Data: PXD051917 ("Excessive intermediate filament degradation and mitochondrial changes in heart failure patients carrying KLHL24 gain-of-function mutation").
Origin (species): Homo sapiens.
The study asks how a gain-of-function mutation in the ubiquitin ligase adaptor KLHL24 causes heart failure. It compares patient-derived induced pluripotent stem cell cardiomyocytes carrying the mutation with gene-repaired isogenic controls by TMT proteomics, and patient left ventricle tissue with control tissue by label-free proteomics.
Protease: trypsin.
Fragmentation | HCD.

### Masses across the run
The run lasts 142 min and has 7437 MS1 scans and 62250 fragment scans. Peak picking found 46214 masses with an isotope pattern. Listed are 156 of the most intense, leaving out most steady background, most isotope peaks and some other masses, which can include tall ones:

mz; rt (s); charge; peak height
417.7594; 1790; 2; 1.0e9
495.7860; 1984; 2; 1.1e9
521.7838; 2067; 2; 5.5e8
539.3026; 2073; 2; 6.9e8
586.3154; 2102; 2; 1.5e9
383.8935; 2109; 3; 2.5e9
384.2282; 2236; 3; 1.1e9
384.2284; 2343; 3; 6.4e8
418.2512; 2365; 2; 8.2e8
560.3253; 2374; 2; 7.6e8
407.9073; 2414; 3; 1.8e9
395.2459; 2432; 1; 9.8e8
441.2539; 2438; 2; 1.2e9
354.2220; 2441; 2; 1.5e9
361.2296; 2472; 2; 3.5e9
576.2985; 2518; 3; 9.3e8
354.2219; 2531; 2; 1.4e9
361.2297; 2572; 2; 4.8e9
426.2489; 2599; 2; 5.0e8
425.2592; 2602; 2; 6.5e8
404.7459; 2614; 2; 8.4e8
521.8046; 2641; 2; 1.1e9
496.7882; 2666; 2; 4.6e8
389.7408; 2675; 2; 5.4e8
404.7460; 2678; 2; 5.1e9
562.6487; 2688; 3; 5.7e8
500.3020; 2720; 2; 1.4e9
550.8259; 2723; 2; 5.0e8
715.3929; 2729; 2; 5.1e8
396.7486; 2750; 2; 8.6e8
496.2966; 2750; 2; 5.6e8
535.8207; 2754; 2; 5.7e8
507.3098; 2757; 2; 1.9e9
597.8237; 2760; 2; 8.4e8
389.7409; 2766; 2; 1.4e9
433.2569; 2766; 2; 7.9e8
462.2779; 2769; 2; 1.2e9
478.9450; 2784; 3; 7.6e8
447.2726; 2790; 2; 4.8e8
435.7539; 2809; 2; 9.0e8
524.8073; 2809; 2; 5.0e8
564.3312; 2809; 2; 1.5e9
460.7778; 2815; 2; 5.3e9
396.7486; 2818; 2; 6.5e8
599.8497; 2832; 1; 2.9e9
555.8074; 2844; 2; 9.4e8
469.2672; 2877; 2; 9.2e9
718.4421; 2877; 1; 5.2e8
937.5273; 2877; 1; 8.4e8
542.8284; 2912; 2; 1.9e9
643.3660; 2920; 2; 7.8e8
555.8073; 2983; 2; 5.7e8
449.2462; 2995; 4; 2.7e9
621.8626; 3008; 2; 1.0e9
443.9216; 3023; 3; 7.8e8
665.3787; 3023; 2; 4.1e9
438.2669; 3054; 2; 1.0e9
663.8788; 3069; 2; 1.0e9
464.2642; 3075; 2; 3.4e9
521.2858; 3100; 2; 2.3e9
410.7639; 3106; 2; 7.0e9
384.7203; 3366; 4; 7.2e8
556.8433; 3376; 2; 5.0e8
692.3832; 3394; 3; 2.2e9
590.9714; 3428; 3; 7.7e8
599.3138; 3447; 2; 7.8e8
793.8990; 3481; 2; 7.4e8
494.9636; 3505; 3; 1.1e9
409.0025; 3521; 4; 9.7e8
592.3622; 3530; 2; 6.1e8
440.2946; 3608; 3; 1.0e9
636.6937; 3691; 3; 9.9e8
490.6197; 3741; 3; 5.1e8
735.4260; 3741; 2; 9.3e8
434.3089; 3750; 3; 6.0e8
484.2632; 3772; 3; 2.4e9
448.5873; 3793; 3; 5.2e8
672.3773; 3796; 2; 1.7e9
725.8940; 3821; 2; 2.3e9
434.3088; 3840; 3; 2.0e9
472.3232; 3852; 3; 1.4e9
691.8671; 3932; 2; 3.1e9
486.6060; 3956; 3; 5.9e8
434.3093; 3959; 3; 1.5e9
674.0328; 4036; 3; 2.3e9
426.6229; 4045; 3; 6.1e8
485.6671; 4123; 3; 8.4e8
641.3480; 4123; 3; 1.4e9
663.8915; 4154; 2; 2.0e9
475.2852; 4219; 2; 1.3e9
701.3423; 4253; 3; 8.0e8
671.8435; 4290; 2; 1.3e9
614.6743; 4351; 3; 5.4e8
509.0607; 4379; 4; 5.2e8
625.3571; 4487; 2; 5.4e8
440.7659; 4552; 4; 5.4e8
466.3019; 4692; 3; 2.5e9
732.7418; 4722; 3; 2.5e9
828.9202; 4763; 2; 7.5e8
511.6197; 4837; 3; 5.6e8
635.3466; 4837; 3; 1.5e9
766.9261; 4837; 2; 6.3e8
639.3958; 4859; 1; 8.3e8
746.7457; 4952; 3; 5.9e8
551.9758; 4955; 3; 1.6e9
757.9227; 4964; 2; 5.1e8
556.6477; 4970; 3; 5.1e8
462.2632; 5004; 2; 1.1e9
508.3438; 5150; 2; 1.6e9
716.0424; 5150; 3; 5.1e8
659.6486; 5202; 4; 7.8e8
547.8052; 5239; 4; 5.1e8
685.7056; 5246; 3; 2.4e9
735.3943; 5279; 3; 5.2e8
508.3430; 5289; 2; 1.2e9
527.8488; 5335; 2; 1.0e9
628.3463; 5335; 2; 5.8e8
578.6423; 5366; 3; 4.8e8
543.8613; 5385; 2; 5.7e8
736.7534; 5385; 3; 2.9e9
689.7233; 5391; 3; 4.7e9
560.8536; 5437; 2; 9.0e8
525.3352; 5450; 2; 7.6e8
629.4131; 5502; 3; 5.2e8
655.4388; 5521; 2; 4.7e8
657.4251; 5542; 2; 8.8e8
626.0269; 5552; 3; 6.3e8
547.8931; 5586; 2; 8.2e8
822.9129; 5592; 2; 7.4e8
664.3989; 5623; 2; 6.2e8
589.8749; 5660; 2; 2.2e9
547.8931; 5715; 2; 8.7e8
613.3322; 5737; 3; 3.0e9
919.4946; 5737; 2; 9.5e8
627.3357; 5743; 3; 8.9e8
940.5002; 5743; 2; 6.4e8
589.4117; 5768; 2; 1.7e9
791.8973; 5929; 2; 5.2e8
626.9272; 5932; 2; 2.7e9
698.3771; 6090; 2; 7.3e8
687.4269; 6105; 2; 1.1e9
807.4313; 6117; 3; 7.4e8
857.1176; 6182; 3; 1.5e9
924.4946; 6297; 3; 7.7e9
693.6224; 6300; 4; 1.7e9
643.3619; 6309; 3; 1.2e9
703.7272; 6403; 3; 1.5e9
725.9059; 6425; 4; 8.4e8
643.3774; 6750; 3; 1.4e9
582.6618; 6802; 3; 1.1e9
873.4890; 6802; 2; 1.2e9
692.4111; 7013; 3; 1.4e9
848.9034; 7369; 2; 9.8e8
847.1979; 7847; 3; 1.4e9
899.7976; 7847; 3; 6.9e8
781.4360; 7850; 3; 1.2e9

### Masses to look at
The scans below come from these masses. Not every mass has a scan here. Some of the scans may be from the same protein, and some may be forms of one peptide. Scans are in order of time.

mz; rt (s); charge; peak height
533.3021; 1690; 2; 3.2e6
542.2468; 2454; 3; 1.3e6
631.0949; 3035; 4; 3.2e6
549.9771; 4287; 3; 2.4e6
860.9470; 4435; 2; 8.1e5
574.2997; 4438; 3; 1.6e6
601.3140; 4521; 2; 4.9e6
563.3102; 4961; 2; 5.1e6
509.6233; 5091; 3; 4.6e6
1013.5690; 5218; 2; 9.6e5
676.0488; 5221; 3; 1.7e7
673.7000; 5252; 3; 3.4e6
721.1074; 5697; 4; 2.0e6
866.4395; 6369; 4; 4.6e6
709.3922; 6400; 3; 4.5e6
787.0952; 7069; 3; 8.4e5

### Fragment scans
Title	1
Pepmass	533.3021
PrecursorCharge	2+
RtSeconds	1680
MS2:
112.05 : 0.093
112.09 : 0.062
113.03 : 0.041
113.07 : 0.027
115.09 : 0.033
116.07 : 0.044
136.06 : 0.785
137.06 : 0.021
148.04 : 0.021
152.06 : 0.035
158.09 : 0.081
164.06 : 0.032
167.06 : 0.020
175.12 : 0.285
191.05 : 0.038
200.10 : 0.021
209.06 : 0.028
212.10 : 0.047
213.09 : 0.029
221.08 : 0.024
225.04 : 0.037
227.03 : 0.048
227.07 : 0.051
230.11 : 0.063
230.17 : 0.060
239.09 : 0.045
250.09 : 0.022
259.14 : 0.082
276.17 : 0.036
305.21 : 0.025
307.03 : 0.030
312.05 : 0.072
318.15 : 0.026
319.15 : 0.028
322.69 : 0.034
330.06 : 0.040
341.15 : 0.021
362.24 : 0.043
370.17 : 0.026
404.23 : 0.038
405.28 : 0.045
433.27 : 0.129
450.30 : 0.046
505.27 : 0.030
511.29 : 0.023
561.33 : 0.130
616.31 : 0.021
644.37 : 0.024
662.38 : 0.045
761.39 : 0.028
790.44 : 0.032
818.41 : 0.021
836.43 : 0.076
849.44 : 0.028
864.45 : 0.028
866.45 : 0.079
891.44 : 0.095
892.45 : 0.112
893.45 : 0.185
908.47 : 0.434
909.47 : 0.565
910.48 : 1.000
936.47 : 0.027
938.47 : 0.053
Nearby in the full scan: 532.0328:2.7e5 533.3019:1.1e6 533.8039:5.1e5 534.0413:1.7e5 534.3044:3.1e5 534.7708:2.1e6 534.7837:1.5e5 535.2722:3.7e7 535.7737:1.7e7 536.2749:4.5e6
Interpretation: (tmtpro)-GAQTQTR - 99%
Protein: tRNA (adenine(58)-N(1))-methyltransferase catalytic subunit TRMT61A (TRMT61A, Q96FX7)
Identified fragments:
112.09 imm(R-NH3)
158.09 y1-NH3
175.12 y1
259.14 y2-NH3
276.17 y2
305.21 tag ion
362.24 b1
404.23 y3
405.28 a2
433.27 b2
505.27 y4
561.33 b3
616.31 y5-NH3
644.37 b4-H2O
662.38 b4
790.44 b5

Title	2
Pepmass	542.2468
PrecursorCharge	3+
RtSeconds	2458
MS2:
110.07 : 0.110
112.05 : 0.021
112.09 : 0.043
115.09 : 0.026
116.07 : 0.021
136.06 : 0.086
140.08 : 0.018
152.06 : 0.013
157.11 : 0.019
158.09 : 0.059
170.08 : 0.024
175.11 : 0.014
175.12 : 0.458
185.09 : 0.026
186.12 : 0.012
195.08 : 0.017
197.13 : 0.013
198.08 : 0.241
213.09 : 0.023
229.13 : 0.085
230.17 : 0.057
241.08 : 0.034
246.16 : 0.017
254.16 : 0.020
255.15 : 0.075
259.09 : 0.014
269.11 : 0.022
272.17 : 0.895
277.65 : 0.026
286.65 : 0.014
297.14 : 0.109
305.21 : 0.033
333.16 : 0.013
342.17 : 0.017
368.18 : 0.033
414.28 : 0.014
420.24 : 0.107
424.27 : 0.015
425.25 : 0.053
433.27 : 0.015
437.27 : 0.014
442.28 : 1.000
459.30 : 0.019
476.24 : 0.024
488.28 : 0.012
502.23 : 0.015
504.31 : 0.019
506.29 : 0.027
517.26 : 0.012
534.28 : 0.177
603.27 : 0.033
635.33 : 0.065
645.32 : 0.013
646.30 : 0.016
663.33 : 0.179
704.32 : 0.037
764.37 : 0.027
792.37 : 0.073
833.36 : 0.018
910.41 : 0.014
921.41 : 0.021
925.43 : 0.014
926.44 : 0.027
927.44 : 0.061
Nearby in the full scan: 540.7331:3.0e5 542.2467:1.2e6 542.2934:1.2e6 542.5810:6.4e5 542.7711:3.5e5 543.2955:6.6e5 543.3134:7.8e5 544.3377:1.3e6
Interpretation: (tmtpro)-DNEEETTDDPR - 99%
Protein: Cell division cycle 5-like protein (CDC5L, Q99459)
Identified fragments:
112.09 imm(R-NH3)
157.11 y1-H2O
158.09 y1-NH3
175.12 y1
185.09 internal DP-CO
213.09 internal DP
241.08 internal EE-H2O
254.16 y2-H2O
255.15 y2-NH3
259.09 internal EE
272.17 y2
305.21 tag ion
420.24 b1
502.23 y4
506.29 a2
517.26 b2-NH3
534.28 b2
603.27 y5
635.33 a3
645.32 b3-H2O
646.30 b3-NH3
663.33 b3
704.32 y6
764.37 a4
792.37 b4
833.36 y7
921.41 b5

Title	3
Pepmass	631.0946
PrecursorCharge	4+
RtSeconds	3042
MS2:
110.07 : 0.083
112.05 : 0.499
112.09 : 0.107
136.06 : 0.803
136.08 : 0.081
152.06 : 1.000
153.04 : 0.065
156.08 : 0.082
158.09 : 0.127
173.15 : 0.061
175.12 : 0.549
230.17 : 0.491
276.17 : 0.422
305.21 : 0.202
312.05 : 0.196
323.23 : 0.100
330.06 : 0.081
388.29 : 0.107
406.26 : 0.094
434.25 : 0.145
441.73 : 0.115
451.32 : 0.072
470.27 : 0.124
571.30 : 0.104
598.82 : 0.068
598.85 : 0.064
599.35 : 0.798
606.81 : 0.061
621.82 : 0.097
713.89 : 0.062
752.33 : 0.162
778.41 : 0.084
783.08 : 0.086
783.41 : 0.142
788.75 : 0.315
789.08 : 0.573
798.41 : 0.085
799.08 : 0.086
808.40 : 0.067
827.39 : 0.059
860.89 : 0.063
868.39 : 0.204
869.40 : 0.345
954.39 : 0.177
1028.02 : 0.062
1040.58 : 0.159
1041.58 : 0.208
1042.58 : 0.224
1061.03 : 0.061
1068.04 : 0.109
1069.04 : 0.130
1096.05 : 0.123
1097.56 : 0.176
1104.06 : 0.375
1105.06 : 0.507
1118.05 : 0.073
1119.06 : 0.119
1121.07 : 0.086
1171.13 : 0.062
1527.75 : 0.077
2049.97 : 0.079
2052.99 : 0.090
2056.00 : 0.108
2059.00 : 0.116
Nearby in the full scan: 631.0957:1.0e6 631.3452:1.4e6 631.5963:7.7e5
Interpretation: (tmtpro)-EK(tmtpro)QSSEEEEK(tmtpro)ETR - 90%
Protein: Zinc transporter SLC39A7 (SLC39A7, Q92504)
Identified fragments:
112.09 imm(R-NH3)
158.09 y1-NH3
175.12 y1
276.17 y2
305.21 tag ion
406.26 a1
434.25 b1
713.89 b7++
778.41 b8++
783.08 b12+++
783.41 b12+++ iso1
1527.75 y10

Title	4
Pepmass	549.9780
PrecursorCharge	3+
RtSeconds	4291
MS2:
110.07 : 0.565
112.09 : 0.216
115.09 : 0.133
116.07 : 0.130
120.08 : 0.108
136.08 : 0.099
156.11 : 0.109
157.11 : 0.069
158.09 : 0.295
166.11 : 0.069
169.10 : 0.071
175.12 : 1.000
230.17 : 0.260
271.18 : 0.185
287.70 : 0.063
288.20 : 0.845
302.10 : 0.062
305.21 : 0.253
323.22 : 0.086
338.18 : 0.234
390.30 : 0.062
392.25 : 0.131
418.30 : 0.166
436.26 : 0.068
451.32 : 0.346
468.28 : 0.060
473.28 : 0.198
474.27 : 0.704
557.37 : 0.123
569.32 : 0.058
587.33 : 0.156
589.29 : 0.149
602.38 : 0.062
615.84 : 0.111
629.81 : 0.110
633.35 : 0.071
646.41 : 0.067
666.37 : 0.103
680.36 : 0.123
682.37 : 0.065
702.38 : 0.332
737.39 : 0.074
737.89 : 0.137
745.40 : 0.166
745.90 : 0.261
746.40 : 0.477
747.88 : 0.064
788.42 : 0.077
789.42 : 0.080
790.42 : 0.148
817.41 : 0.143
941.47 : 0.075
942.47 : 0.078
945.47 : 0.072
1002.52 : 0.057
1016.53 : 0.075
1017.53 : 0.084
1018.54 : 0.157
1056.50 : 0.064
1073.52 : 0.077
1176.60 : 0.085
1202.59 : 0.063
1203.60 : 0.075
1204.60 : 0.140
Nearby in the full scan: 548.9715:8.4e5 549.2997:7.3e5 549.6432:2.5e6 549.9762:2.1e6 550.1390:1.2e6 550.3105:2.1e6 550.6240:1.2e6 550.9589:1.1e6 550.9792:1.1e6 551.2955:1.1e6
Interpretation: (tmtpro)-LRQQDLDGELR selected as M+1 - 99%
Protein: Cell division cycle 5-like protein (CDC5L, Q99459)
Identified fragments:
112.09 imm(R-NH3)
157.11 y1-H2O
158.09 y1-NH3
175.12 y1
271.18 y2-NH3
287.70 b2++
288.20 y2
302.10 internal DGE
305.21 tag ion
390.30 a1
418.30 b1
473.28 b5++
474.27 y4
557.37 b2-NH3
587.33 b7++
589.29 y5
615.84 b8++
680.36 b9++
702.38 y6
817.41 y7
945.47 y8
1056.50 y9-NH3
1073.52 y9

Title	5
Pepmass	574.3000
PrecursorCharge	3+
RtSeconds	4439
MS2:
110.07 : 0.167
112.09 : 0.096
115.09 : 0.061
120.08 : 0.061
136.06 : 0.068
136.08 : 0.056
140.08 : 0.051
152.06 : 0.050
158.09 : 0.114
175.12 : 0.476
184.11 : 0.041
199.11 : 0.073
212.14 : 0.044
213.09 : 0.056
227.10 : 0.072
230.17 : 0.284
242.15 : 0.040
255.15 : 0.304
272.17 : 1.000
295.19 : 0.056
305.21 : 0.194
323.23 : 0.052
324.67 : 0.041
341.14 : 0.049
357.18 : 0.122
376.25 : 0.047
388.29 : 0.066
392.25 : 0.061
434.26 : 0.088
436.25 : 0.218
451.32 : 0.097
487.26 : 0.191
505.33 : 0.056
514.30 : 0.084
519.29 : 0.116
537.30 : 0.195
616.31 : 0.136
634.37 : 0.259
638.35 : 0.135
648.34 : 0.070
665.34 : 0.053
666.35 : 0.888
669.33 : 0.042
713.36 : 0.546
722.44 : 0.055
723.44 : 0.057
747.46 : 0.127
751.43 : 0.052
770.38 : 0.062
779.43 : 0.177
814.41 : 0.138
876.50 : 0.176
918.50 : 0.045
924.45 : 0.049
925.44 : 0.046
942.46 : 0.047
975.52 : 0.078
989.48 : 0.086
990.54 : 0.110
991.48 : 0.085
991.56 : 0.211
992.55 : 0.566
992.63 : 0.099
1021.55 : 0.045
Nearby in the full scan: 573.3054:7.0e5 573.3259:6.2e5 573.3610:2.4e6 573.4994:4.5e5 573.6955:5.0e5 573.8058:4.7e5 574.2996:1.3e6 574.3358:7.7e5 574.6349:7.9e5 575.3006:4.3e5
Interpretation: (tmtpro)-MTEIQTPENTPR - 99%
Protein: Structural maintenance of chromosomes protein 4 (SMC4, Q9NTJ3)
Identified fragments:
112.09 imm(R-NH3)
158.09 y1-NH3
175.12 y1
199.11 internal TP
227.10 internal PE
242.15 internal IQ
255.15 y2-NH3
272.17 y2
305.21 tag ion
341.14 internal PEN
357.18 y6++
436.25 b1
487.26 y4
519.29 b2-H2O
537.30 b2
616.31 y5
638.35 a3
648.34 b3-H2O
666.35 b3
713.36 y6
751.43 a4
779.43 b4
814.41 y7
924.45 y8-H2O
925.44 y8-NH3
942.46 y8

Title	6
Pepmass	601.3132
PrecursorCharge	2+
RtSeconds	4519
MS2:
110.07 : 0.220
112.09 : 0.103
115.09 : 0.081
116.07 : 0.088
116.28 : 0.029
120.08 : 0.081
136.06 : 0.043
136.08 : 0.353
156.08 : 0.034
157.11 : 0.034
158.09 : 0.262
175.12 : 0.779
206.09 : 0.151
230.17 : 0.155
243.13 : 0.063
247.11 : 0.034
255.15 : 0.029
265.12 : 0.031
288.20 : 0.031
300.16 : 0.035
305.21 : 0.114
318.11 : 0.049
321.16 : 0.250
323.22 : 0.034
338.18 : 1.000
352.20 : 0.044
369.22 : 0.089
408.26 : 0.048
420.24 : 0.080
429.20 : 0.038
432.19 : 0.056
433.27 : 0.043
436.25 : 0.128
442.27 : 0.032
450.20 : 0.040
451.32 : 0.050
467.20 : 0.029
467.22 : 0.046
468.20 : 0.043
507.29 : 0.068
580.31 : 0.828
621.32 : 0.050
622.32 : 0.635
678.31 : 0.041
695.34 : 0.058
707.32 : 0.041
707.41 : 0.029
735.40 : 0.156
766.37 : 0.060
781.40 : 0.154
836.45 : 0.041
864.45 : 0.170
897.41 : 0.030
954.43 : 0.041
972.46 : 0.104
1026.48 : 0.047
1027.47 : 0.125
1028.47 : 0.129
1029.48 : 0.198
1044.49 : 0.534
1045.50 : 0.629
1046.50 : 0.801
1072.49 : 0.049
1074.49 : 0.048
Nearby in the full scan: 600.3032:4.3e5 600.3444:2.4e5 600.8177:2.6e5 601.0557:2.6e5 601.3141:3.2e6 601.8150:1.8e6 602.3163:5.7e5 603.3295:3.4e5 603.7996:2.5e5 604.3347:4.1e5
Interpretation: (tmtpro)-MADIEYR - 99%
Protein: Replication factor C subunit 5 (RFC5, P40937)
Identified fragments:
112.09 imm(R-NH3)
136.08 imm(Y)
157.11 y1-H2O
158.09 y1-NH3
175.12 y1
243.13 internal IE
300.16 internal ADI
305.21 tag ion
321.16 y2-NH3
338.18 y2
408.26 a1
429.20 internal ADIE
436.25 b1
450.20 y3-NH3
467.22 y3
507.29 b2
580.31 y4
622.32 b3
678.31 y5-NH3
695.34 y5
707.41 a4
735.40 b4
766.37 y6
836.45 a5
864.45 b5

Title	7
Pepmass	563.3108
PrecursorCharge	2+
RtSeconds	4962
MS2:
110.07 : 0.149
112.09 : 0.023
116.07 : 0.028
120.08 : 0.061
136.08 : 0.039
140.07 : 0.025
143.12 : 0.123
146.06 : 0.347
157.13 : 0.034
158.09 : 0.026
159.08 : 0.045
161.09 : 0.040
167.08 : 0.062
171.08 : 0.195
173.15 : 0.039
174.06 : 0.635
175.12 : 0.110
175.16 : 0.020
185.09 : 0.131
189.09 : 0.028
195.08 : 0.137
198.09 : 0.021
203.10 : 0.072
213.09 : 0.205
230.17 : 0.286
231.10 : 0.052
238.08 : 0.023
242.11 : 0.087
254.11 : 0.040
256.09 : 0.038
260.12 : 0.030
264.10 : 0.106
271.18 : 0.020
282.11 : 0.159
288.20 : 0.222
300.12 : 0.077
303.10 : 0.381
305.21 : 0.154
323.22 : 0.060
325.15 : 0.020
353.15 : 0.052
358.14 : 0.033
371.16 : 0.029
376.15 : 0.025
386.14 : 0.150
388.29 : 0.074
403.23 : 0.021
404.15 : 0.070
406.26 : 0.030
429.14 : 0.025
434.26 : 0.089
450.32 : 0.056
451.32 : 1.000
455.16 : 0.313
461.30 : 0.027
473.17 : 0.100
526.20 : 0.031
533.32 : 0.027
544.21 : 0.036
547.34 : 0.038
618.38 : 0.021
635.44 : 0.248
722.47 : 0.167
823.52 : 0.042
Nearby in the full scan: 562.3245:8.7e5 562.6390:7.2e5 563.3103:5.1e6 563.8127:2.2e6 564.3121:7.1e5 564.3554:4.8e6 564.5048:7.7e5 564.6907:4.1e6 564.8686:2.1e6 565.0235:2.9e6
Interpretation: (ac)-METSALK(tmtpro) - 98%
Protein: Replication factor C subunit 5 (RFC5, P40937)
Identified fragments:
146.06 a1
159.08 internal SA
161.09 internal TS-CO
171.08 internal TS-H2O
174.06 b1
189.09 internal TS
203.10 internal ET-CO
213.09 internal ET-H2O
231.10 internal ET
242.11 internal TSA-H2O
260.12 internal TSA
303.10 b2
305.21 tag ion
376.15 a3
386.14 b3-H2O
404.15 b3
451.32 y1
473.17 b4-H2O
544.21 b5-H2O
635.44 y3
722.47 y4
823.52 y5

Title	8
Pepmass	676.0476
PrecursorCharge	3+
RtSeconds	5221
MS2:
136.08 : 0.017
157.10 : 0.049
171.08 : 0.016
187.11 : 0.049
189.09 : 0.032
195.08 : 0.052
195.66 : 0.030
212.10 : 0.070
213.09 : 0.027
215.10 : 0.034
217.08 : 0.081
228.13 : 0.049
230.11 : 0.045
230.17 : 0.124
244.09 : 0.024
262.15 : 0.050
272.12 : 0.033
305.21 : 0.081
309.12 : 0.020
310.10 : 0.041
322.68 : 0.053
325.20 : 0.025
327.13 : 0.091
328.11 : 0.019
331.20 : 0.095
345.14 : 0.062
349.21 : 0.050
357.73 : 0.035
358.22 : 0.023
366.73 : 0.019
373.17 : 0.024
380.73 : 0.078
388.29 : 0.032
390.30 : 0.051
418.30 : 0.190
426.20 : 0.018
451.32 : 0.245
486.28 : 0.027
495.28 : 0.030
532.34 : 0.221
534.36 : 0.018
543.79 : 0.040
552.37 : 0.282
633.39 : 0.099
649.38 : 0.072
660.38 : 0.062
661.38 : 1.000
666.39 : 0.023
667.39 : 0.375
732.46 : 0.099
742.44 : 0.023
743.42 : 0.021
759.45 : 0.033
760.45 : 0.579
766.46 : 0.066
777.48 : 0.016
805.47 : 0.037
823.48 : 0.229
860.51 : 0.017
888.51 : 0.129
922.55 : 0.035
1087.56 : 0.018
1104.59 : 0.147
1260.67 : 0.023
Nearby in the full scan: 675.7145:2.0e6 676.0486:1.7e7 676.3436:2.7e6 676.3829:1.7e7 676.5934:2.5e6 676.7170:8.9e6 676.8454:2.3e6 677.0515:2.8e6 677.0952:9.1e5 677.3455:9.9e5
Interpretation: (tmtpro)-INEVQTDVGVDTK(tmtpro) - 99%
Protein: Twinfilin-1 (TWF1, Q12792)
Identified fragments:
157.10 internal VG
187.11 internal DV-CO
189.09 internal TD-CO
212.10 internal QT-H2O
215.10 internal DV
217.08 internal TD
228.13 internal VQ
230.11 internal QT
244.09 internal NE
272.12 internal DVG
305.21 tag ion
325.20 y3-H2O++
327.13 internal QTD-H2O
345.14 internal QTD
373.17 internal TDVG
390.30 a1
418.30 b1
451.32 y1
532.34 b2
534.36 y2-H2O
552.37 y2
633.39 a3
649.38 y3-H2O
661.38 b3
667.39 y3
732.46 a4
742.44 b4-H2O
743.42 b4-NH3
760.45 b4
766.46 y4
805.47 y5-H2O
823.48 y5
860.51 a5
888.51 b5
922.55 y6
1087.56 b7-NH3
1104.59 b7
1260.67 b9

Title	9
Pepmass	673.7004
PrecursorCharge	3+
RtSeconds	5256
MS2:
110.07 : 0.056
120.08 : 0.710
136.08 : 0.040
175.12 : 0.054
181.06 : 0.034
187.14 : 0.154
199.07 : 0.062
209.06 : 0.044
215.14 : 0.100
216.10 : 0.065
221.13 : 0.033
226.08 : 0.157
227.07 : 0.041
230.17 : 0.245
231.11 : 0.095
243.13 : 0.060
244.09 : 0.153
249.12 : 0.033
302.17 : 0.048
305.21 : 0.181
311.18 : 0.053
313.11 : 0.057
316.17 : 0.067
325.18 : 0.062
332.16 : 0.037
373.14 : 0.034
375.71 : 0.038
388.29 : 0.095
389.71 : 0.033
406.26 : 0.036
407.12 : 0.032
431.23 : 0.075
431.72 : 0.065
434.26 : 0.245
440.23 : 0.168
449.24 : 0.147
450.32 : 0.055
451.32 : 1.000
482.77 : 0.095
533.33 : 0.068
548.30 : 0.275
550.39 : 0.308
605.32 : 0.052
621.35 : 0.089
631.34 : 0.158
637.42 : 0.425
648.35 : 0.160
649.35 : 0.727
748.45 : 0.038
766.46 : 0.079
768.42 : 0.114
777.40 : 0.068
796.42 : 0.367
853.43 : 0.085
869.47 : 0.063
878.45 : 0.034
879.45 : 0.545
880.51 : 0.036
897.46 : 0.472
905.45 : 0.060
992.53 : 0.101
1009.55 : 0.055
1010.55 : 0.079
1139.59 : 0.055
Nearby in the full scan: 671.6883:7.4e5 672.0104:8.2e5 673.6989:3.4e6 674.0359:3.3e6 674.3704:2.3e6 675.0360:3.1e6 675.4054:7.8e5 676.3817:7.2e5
Interpretation: (tmtpro)-ENTFTIENESVK(tmtpro) - 99%
Protein: Elongator complex protein 2 (ELP2, Q6IA86)
Identified fragments:
120.08 imm(F)
187.14 internal TI-CO
215.14 internal TI
216.10 internal NT
221.13 internal TF-CO
226.08 internal EN-H2O
231.11 internal TF-H2O
243.13 internal IE
244.09 internal EN
249.12 internal TF
305.21 tag ion
373.14 internal ENE
406.26 a1
434.26 b1
451.32 y1
548.30 b2
550.39 y2
621.35 a3
631.34 b3-H2O
637.42 y3
649.35 b3
748.45 y4-H2O
766.46 y4
768.42 a4
796.42 b4
869.47 a5
879.45 b5-H2O
880.51 y5
897.46 b5
992.53 b6-H2O
1009.55 y6
1010.55 b6
1139.59 b7

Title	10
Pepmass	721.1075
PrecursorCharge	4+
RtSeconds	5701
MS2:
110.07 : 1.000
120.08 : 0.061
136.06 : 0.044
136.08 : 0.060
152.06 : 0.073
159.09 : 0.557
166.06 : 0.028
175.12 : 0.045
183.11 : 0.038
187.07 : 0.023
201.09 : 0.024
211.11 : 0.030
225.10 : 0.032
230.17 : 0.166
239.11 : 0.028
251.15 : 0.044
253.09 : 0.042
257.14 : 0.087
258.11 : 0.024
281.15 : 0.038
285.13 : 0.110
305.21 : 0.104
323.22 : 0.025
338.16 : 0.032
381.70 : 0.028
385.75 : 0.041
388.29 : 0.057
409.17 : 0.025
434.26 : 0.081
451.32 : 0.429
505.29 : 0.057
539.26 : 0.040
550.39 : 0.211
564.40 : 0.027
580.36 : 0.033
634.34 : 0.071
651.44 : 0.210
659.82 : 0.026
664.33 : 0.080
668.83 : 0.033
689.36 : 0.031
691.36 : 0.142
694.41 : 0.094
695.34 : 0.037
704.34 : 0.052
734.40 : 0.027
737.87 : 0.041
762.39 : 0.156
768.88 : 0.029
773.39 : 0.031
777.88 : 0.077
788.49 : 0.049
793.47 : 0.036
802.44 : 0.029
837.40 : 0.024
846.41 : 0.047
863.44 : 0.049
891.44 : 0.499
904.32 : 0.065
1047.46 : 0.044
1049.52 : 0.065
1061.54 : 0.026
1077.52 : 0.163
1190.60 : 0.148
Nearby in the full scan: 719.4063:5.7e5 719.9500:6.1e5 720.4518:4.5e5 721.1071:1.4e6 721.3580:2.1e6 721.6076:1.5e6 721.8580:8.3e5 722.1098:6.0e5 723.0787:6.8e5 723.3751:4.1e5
Interpretation: (tmtpro)-EAEGAEWLHFASC(cam)GEDHTVK(tmtpro) - 99%
Protein: Elongator complex protein 2 (ELP2, Q6IA86)
Identified fragments:
110.07 imm(H)
120.08 imm(F)
159.09 imm(W)
187.07 internal EG
201.09 internal AE
225.10 internal DH-CO
239.11 internal HT
251.15 internal LH
253.09 internal DH
257.14 internal HF-CO
258.11 internal AEG
285.13 internal HF
305.21 tag ion
385.75 y4-H2O++
434.26 b1
451.32 y1
505.29 b2
550.39 y2
634.34 b3
651.44 y3
659.82 y9-H2O++
664.33 b9++
668.83 y9++
691.36 b4
695.34 y10-H2O++
704.34 y10++
734.40 a5
737.87 b10++
762.39 b5
768.88 y11-H2O++
773.39 b11++
777.88 y11++
788.49 y4
837.40 y12-H2O++
846.41 y12++
863.44 a6
891.44 b6
1047.46 b16++
1049.52 a7
1077.52 b7
1190.60 b8

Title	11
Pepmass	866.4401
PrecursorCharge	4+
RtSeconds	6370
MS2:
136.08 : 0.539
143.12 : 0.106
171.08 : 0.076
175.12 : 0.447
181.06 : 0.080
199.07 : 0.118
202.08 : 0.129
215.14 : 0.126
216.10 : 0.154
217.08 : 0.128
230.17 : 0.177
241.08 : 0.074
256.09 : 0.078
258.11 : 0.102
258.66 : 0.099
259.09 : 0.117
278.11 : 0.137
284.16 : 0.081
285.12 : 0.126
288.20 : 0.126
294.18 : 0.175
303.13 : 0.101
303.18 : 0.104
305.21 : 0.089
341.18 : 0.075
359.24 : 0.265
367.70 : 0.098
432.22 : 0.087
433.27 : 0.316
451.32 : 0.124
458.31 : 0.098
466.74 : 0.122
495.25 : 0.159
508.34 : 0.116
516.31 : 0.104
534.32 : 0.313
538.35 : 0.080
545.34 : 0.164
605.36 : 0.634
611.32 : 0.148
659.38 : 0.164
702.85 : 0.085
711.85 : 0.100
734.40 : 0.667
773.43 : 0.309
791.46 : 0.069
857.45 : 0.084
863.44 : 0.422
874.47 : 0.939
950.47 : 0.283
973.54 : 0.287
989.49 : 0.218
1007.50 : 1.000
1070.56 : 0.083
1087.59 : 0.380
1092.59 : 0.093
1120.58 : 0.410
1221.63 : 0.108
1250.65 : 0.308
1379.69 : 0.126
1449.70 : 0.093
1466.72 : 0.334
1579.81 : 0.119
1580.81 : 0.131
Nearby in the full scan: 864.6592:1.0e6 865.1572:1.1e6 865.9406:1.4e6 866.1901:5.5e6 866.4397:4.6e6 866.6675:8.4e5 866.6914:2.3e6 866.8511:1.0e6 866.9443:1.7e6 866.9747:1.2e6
Interpretation: (tmtpro)-QTAEESGITNSASSTLLSEYNVTNNSVALR selected as M+2 - 99%
Protein: Cell division cycle 5-like protein (CDC5L, Q99459)
Identified fragments:
136.08 imm(Y)
175.12 y1
199.07 internal ES-H2O
202.08 internal NS
215.14 internal IT
216.10 internal TN
217.08 internal ES
241.08 internal EE-H2O
259.09 internal EE
278.11 internal YN
285.12 internal TNS-H2O
288.20 y2
303.13 internal TNS
305.21 tag ion
359.24 y3
433.27 b1
458.31 y4
516.31 b2-H2O
534.32 b2
545.34 y5
605.36 b3
659.38 y6
734.40 b4
773.43 y7
857.45 y8-NH3
863.44 b5
874.47 y8
950.47 b6
973.54 y9
989.49 b7-H2O
1007.50 b7
1070.56 y10-NH3
1087.59 y10
1092.59 a8
1120.58 b8
1221.63 b9
1250.65 y11
1379.69 y12
1449.70 y13-NH3
1466.72 y13
1579.81 y14
1580.81 y14 iso1

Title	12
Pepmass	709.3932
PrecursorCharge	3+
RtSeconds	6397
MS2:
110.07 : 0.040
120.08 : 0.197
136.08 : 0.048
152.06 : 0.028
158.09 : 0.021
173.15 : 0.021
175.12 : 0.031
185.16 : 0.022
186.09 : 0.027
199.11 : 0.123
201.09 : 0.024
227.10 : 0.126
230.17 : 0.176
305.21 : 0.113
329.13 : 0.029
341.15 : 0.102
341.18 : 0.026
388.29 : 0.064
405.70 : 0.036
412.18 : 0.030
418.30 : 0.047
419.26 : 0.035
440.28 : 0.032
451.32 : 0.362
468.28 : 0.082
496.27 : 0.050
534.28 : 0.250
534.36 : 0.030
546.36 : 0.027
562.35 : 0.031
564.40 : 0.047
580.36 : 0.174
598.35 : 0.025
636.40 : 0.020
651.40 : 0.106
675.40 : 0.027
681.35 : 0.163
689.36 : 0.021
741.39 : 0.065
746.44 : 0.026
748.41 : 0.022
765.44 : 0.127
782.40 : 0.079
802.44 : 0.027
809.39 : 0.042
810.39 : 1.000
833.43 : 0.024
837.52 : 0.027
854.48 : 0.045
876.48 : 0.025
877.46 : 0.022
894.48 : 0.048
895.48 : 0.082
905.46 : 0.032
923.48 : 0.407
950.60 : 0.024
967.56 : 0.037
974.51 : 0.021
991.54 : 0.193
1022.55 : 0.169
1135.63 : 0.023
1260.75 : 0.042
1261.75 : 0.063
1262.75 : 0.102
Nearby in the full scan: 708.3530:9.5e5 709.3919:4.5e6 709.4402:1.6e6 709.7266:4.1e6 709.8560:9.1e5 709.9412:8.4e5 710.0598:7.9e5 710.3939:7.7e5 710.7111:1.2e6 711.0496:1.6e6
Interpretation: (tmtpro)-NDFEIVLPENAEK(tmtpro) - 99%
Protein: Cell division cycle 5-like protein (CDC5L, Q99459)
Identified fragments:
120.08 imm(F)
158.09 internal NA-CO
186.09 internal NA
199.11 internal PE-CO
201.09 internal AE
227.10 internal PE
305.21 tag ion
341.15 internal PEN
412.18 internal PENA
419.26 b1
451.32 y1
496.27 y6++
534.28 b2
562.35 y2-H2O
580.36 y2
651.40 y3
681.35 b3
748.41 y4-NH3
765.44 y4
782.40 a4
810.39 b4
876.48 y5-H2O
877.46 y5-NH3
894.48 y5
895.48 a5
923.48 b5
974.51 y6-NH3
991.54 y6
1022.55 b6
1135.63 b7

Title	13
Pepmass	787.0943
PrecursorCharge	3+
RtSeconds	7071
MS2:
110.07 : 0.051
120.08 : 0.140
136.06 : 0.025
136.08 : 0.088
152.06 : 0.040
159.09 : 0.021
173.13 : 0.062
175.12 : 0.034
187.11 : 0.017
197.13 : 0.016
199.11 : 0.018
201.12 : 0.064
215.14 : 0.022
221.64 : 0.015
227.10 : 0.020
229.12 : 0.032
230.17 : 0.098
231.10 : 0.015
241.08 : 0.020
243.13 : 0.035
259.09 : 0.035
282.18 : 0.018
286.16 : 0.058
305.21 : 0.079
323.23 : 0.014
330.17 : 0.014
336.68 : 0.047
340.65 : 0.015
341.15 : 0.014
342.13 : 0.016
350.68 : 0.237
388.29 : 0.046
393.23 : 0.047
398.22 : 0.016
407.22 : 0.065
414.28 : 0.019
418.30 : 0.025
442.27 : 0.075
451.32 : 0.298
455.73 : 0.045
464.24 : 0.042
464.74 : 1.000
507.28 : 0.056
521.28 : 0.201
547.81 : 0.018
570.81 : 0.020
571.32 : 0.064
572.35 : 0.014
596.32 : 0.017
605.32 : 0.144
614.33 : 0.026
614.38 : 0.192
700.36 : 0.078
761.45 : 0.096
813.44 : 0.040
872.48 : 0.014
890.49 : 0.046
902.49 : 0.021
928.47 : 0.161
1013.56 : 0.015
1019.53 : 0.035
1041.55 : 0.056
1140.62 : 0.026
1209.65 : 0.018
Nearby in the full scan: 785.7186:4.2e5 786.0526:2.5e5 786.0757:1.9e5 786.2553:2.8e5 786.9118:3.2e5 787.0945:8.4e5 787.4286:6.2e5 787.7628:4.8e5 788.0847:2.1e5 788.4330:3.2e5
Interpretation: (tmtpro)-HEEIDLVSLEEFYK(tmtpro) - 99%
Protein: THO complex subunit 5 (THOC5, Q13769)
Identified fragments:
110.07 imm(H)
120.08 imm(F)
136.08 imm(Y)
173.13 internal SL-CO
187.11 internal VS
201.12 internal SL
215.14 internal EI-CO
221.64 b1++
229.12 internal ID
231.10 internal EE-CO
241.08 internal EE-H2O
243.13 internal EI
259.09 internal EE
286.16 b2++
305.21 tag ion
330.17 internal SLE
350.68 b3++
398.22 b4-H2O++
407.22 b4++
414.28 a1
442.27 b1
451.32 y1
455.73 b5-H2O++
464.74 b5++
521.28 b6++
570.81 b7++
571.32 b2
605.32 b8-H2O++
614.33 b8++
614.38 y2
700.36 b3
761.45 y3
813.44 b4
872.48 y4-H2O
890.49 y4
928.47 b5
1013.56 a6
1019.53 y5
1041.55 b6
1140.62 b7
1209.65 b8-H2O

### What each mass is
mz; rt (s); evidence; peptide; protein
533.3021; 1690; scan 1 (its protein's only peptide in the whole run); (tmtpro)-GAQTQTR; TRMT61A (rests on one peptide)
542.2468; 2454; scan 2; (tmtpro)-DNEEETTDDPR; CDC5L
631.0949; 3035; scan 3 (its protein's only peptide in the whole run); (tmtpro)-EK(tmtpro)QSSEEEEK(tmtpro)ETR; SLC39A7 (rests on one peptide)
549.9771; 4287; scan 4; (tmtpro)-LRQQDLDGELR selected as M+1; CDC5L
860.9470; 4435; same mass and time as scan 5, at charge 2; (tmtpro)-MTEIQTPENTPR; SMC4
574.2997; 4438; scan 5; (tmtpro)-MTEIQTPENTPR; SMC4
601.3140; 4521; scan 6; (tmtpro)-MADIEYR; RFC5
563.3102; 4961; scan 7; (ac)-METSALK(tmtpro); RFC5
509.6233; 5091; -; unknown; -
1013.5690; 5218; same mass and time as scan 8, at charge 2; (tmtpro)-INEVQTDVGVDTK(tmtpro); TWF1
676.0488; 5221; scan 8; (tmtpro)-INEVQTDVGVDTK(tmtpro); TWF1
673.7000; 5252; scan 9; (tmtpro)-ENTFTIENESVK(tmtpro); ELP2
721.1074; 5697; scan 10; (tmtpro)-EAEGAEWLHFASC(cam)GEDHTVK(tmtpro); ELP2
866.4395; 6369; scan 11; (tmtpro)-QTAEESGITNSASSTLLSEYNVTNNSVALR selected as M+2; CDC5L
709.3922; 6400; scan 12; (tmtpro)-NDFEIVLPENAEK(tmtpro); CDC5L
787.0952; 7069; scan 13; (tmtpro)-HEEIDLVSLEEFYK(tmtpro); THOC5

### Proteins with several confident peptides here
- Scans 2, 4, 11 and 12: 4 peptides of Cell division cycle 5-like protein (CDC5L, Q99459). These scans cover residues 111-121, 242-252, 322-351 and 488-500 of its 802 residues.
- Scans 6 and 7: 2 peptides of Replication factor C subunit 5 (RFC5, P40937). These scans cover residues 1-7 and 305-311 of its 340 residues.
- Scans 9 and 10: 2 peptides of Elongator complex protein 2 (ELP2, Q6IA86). These scans cover residues 257-268 and 798-817 of its 826 residues.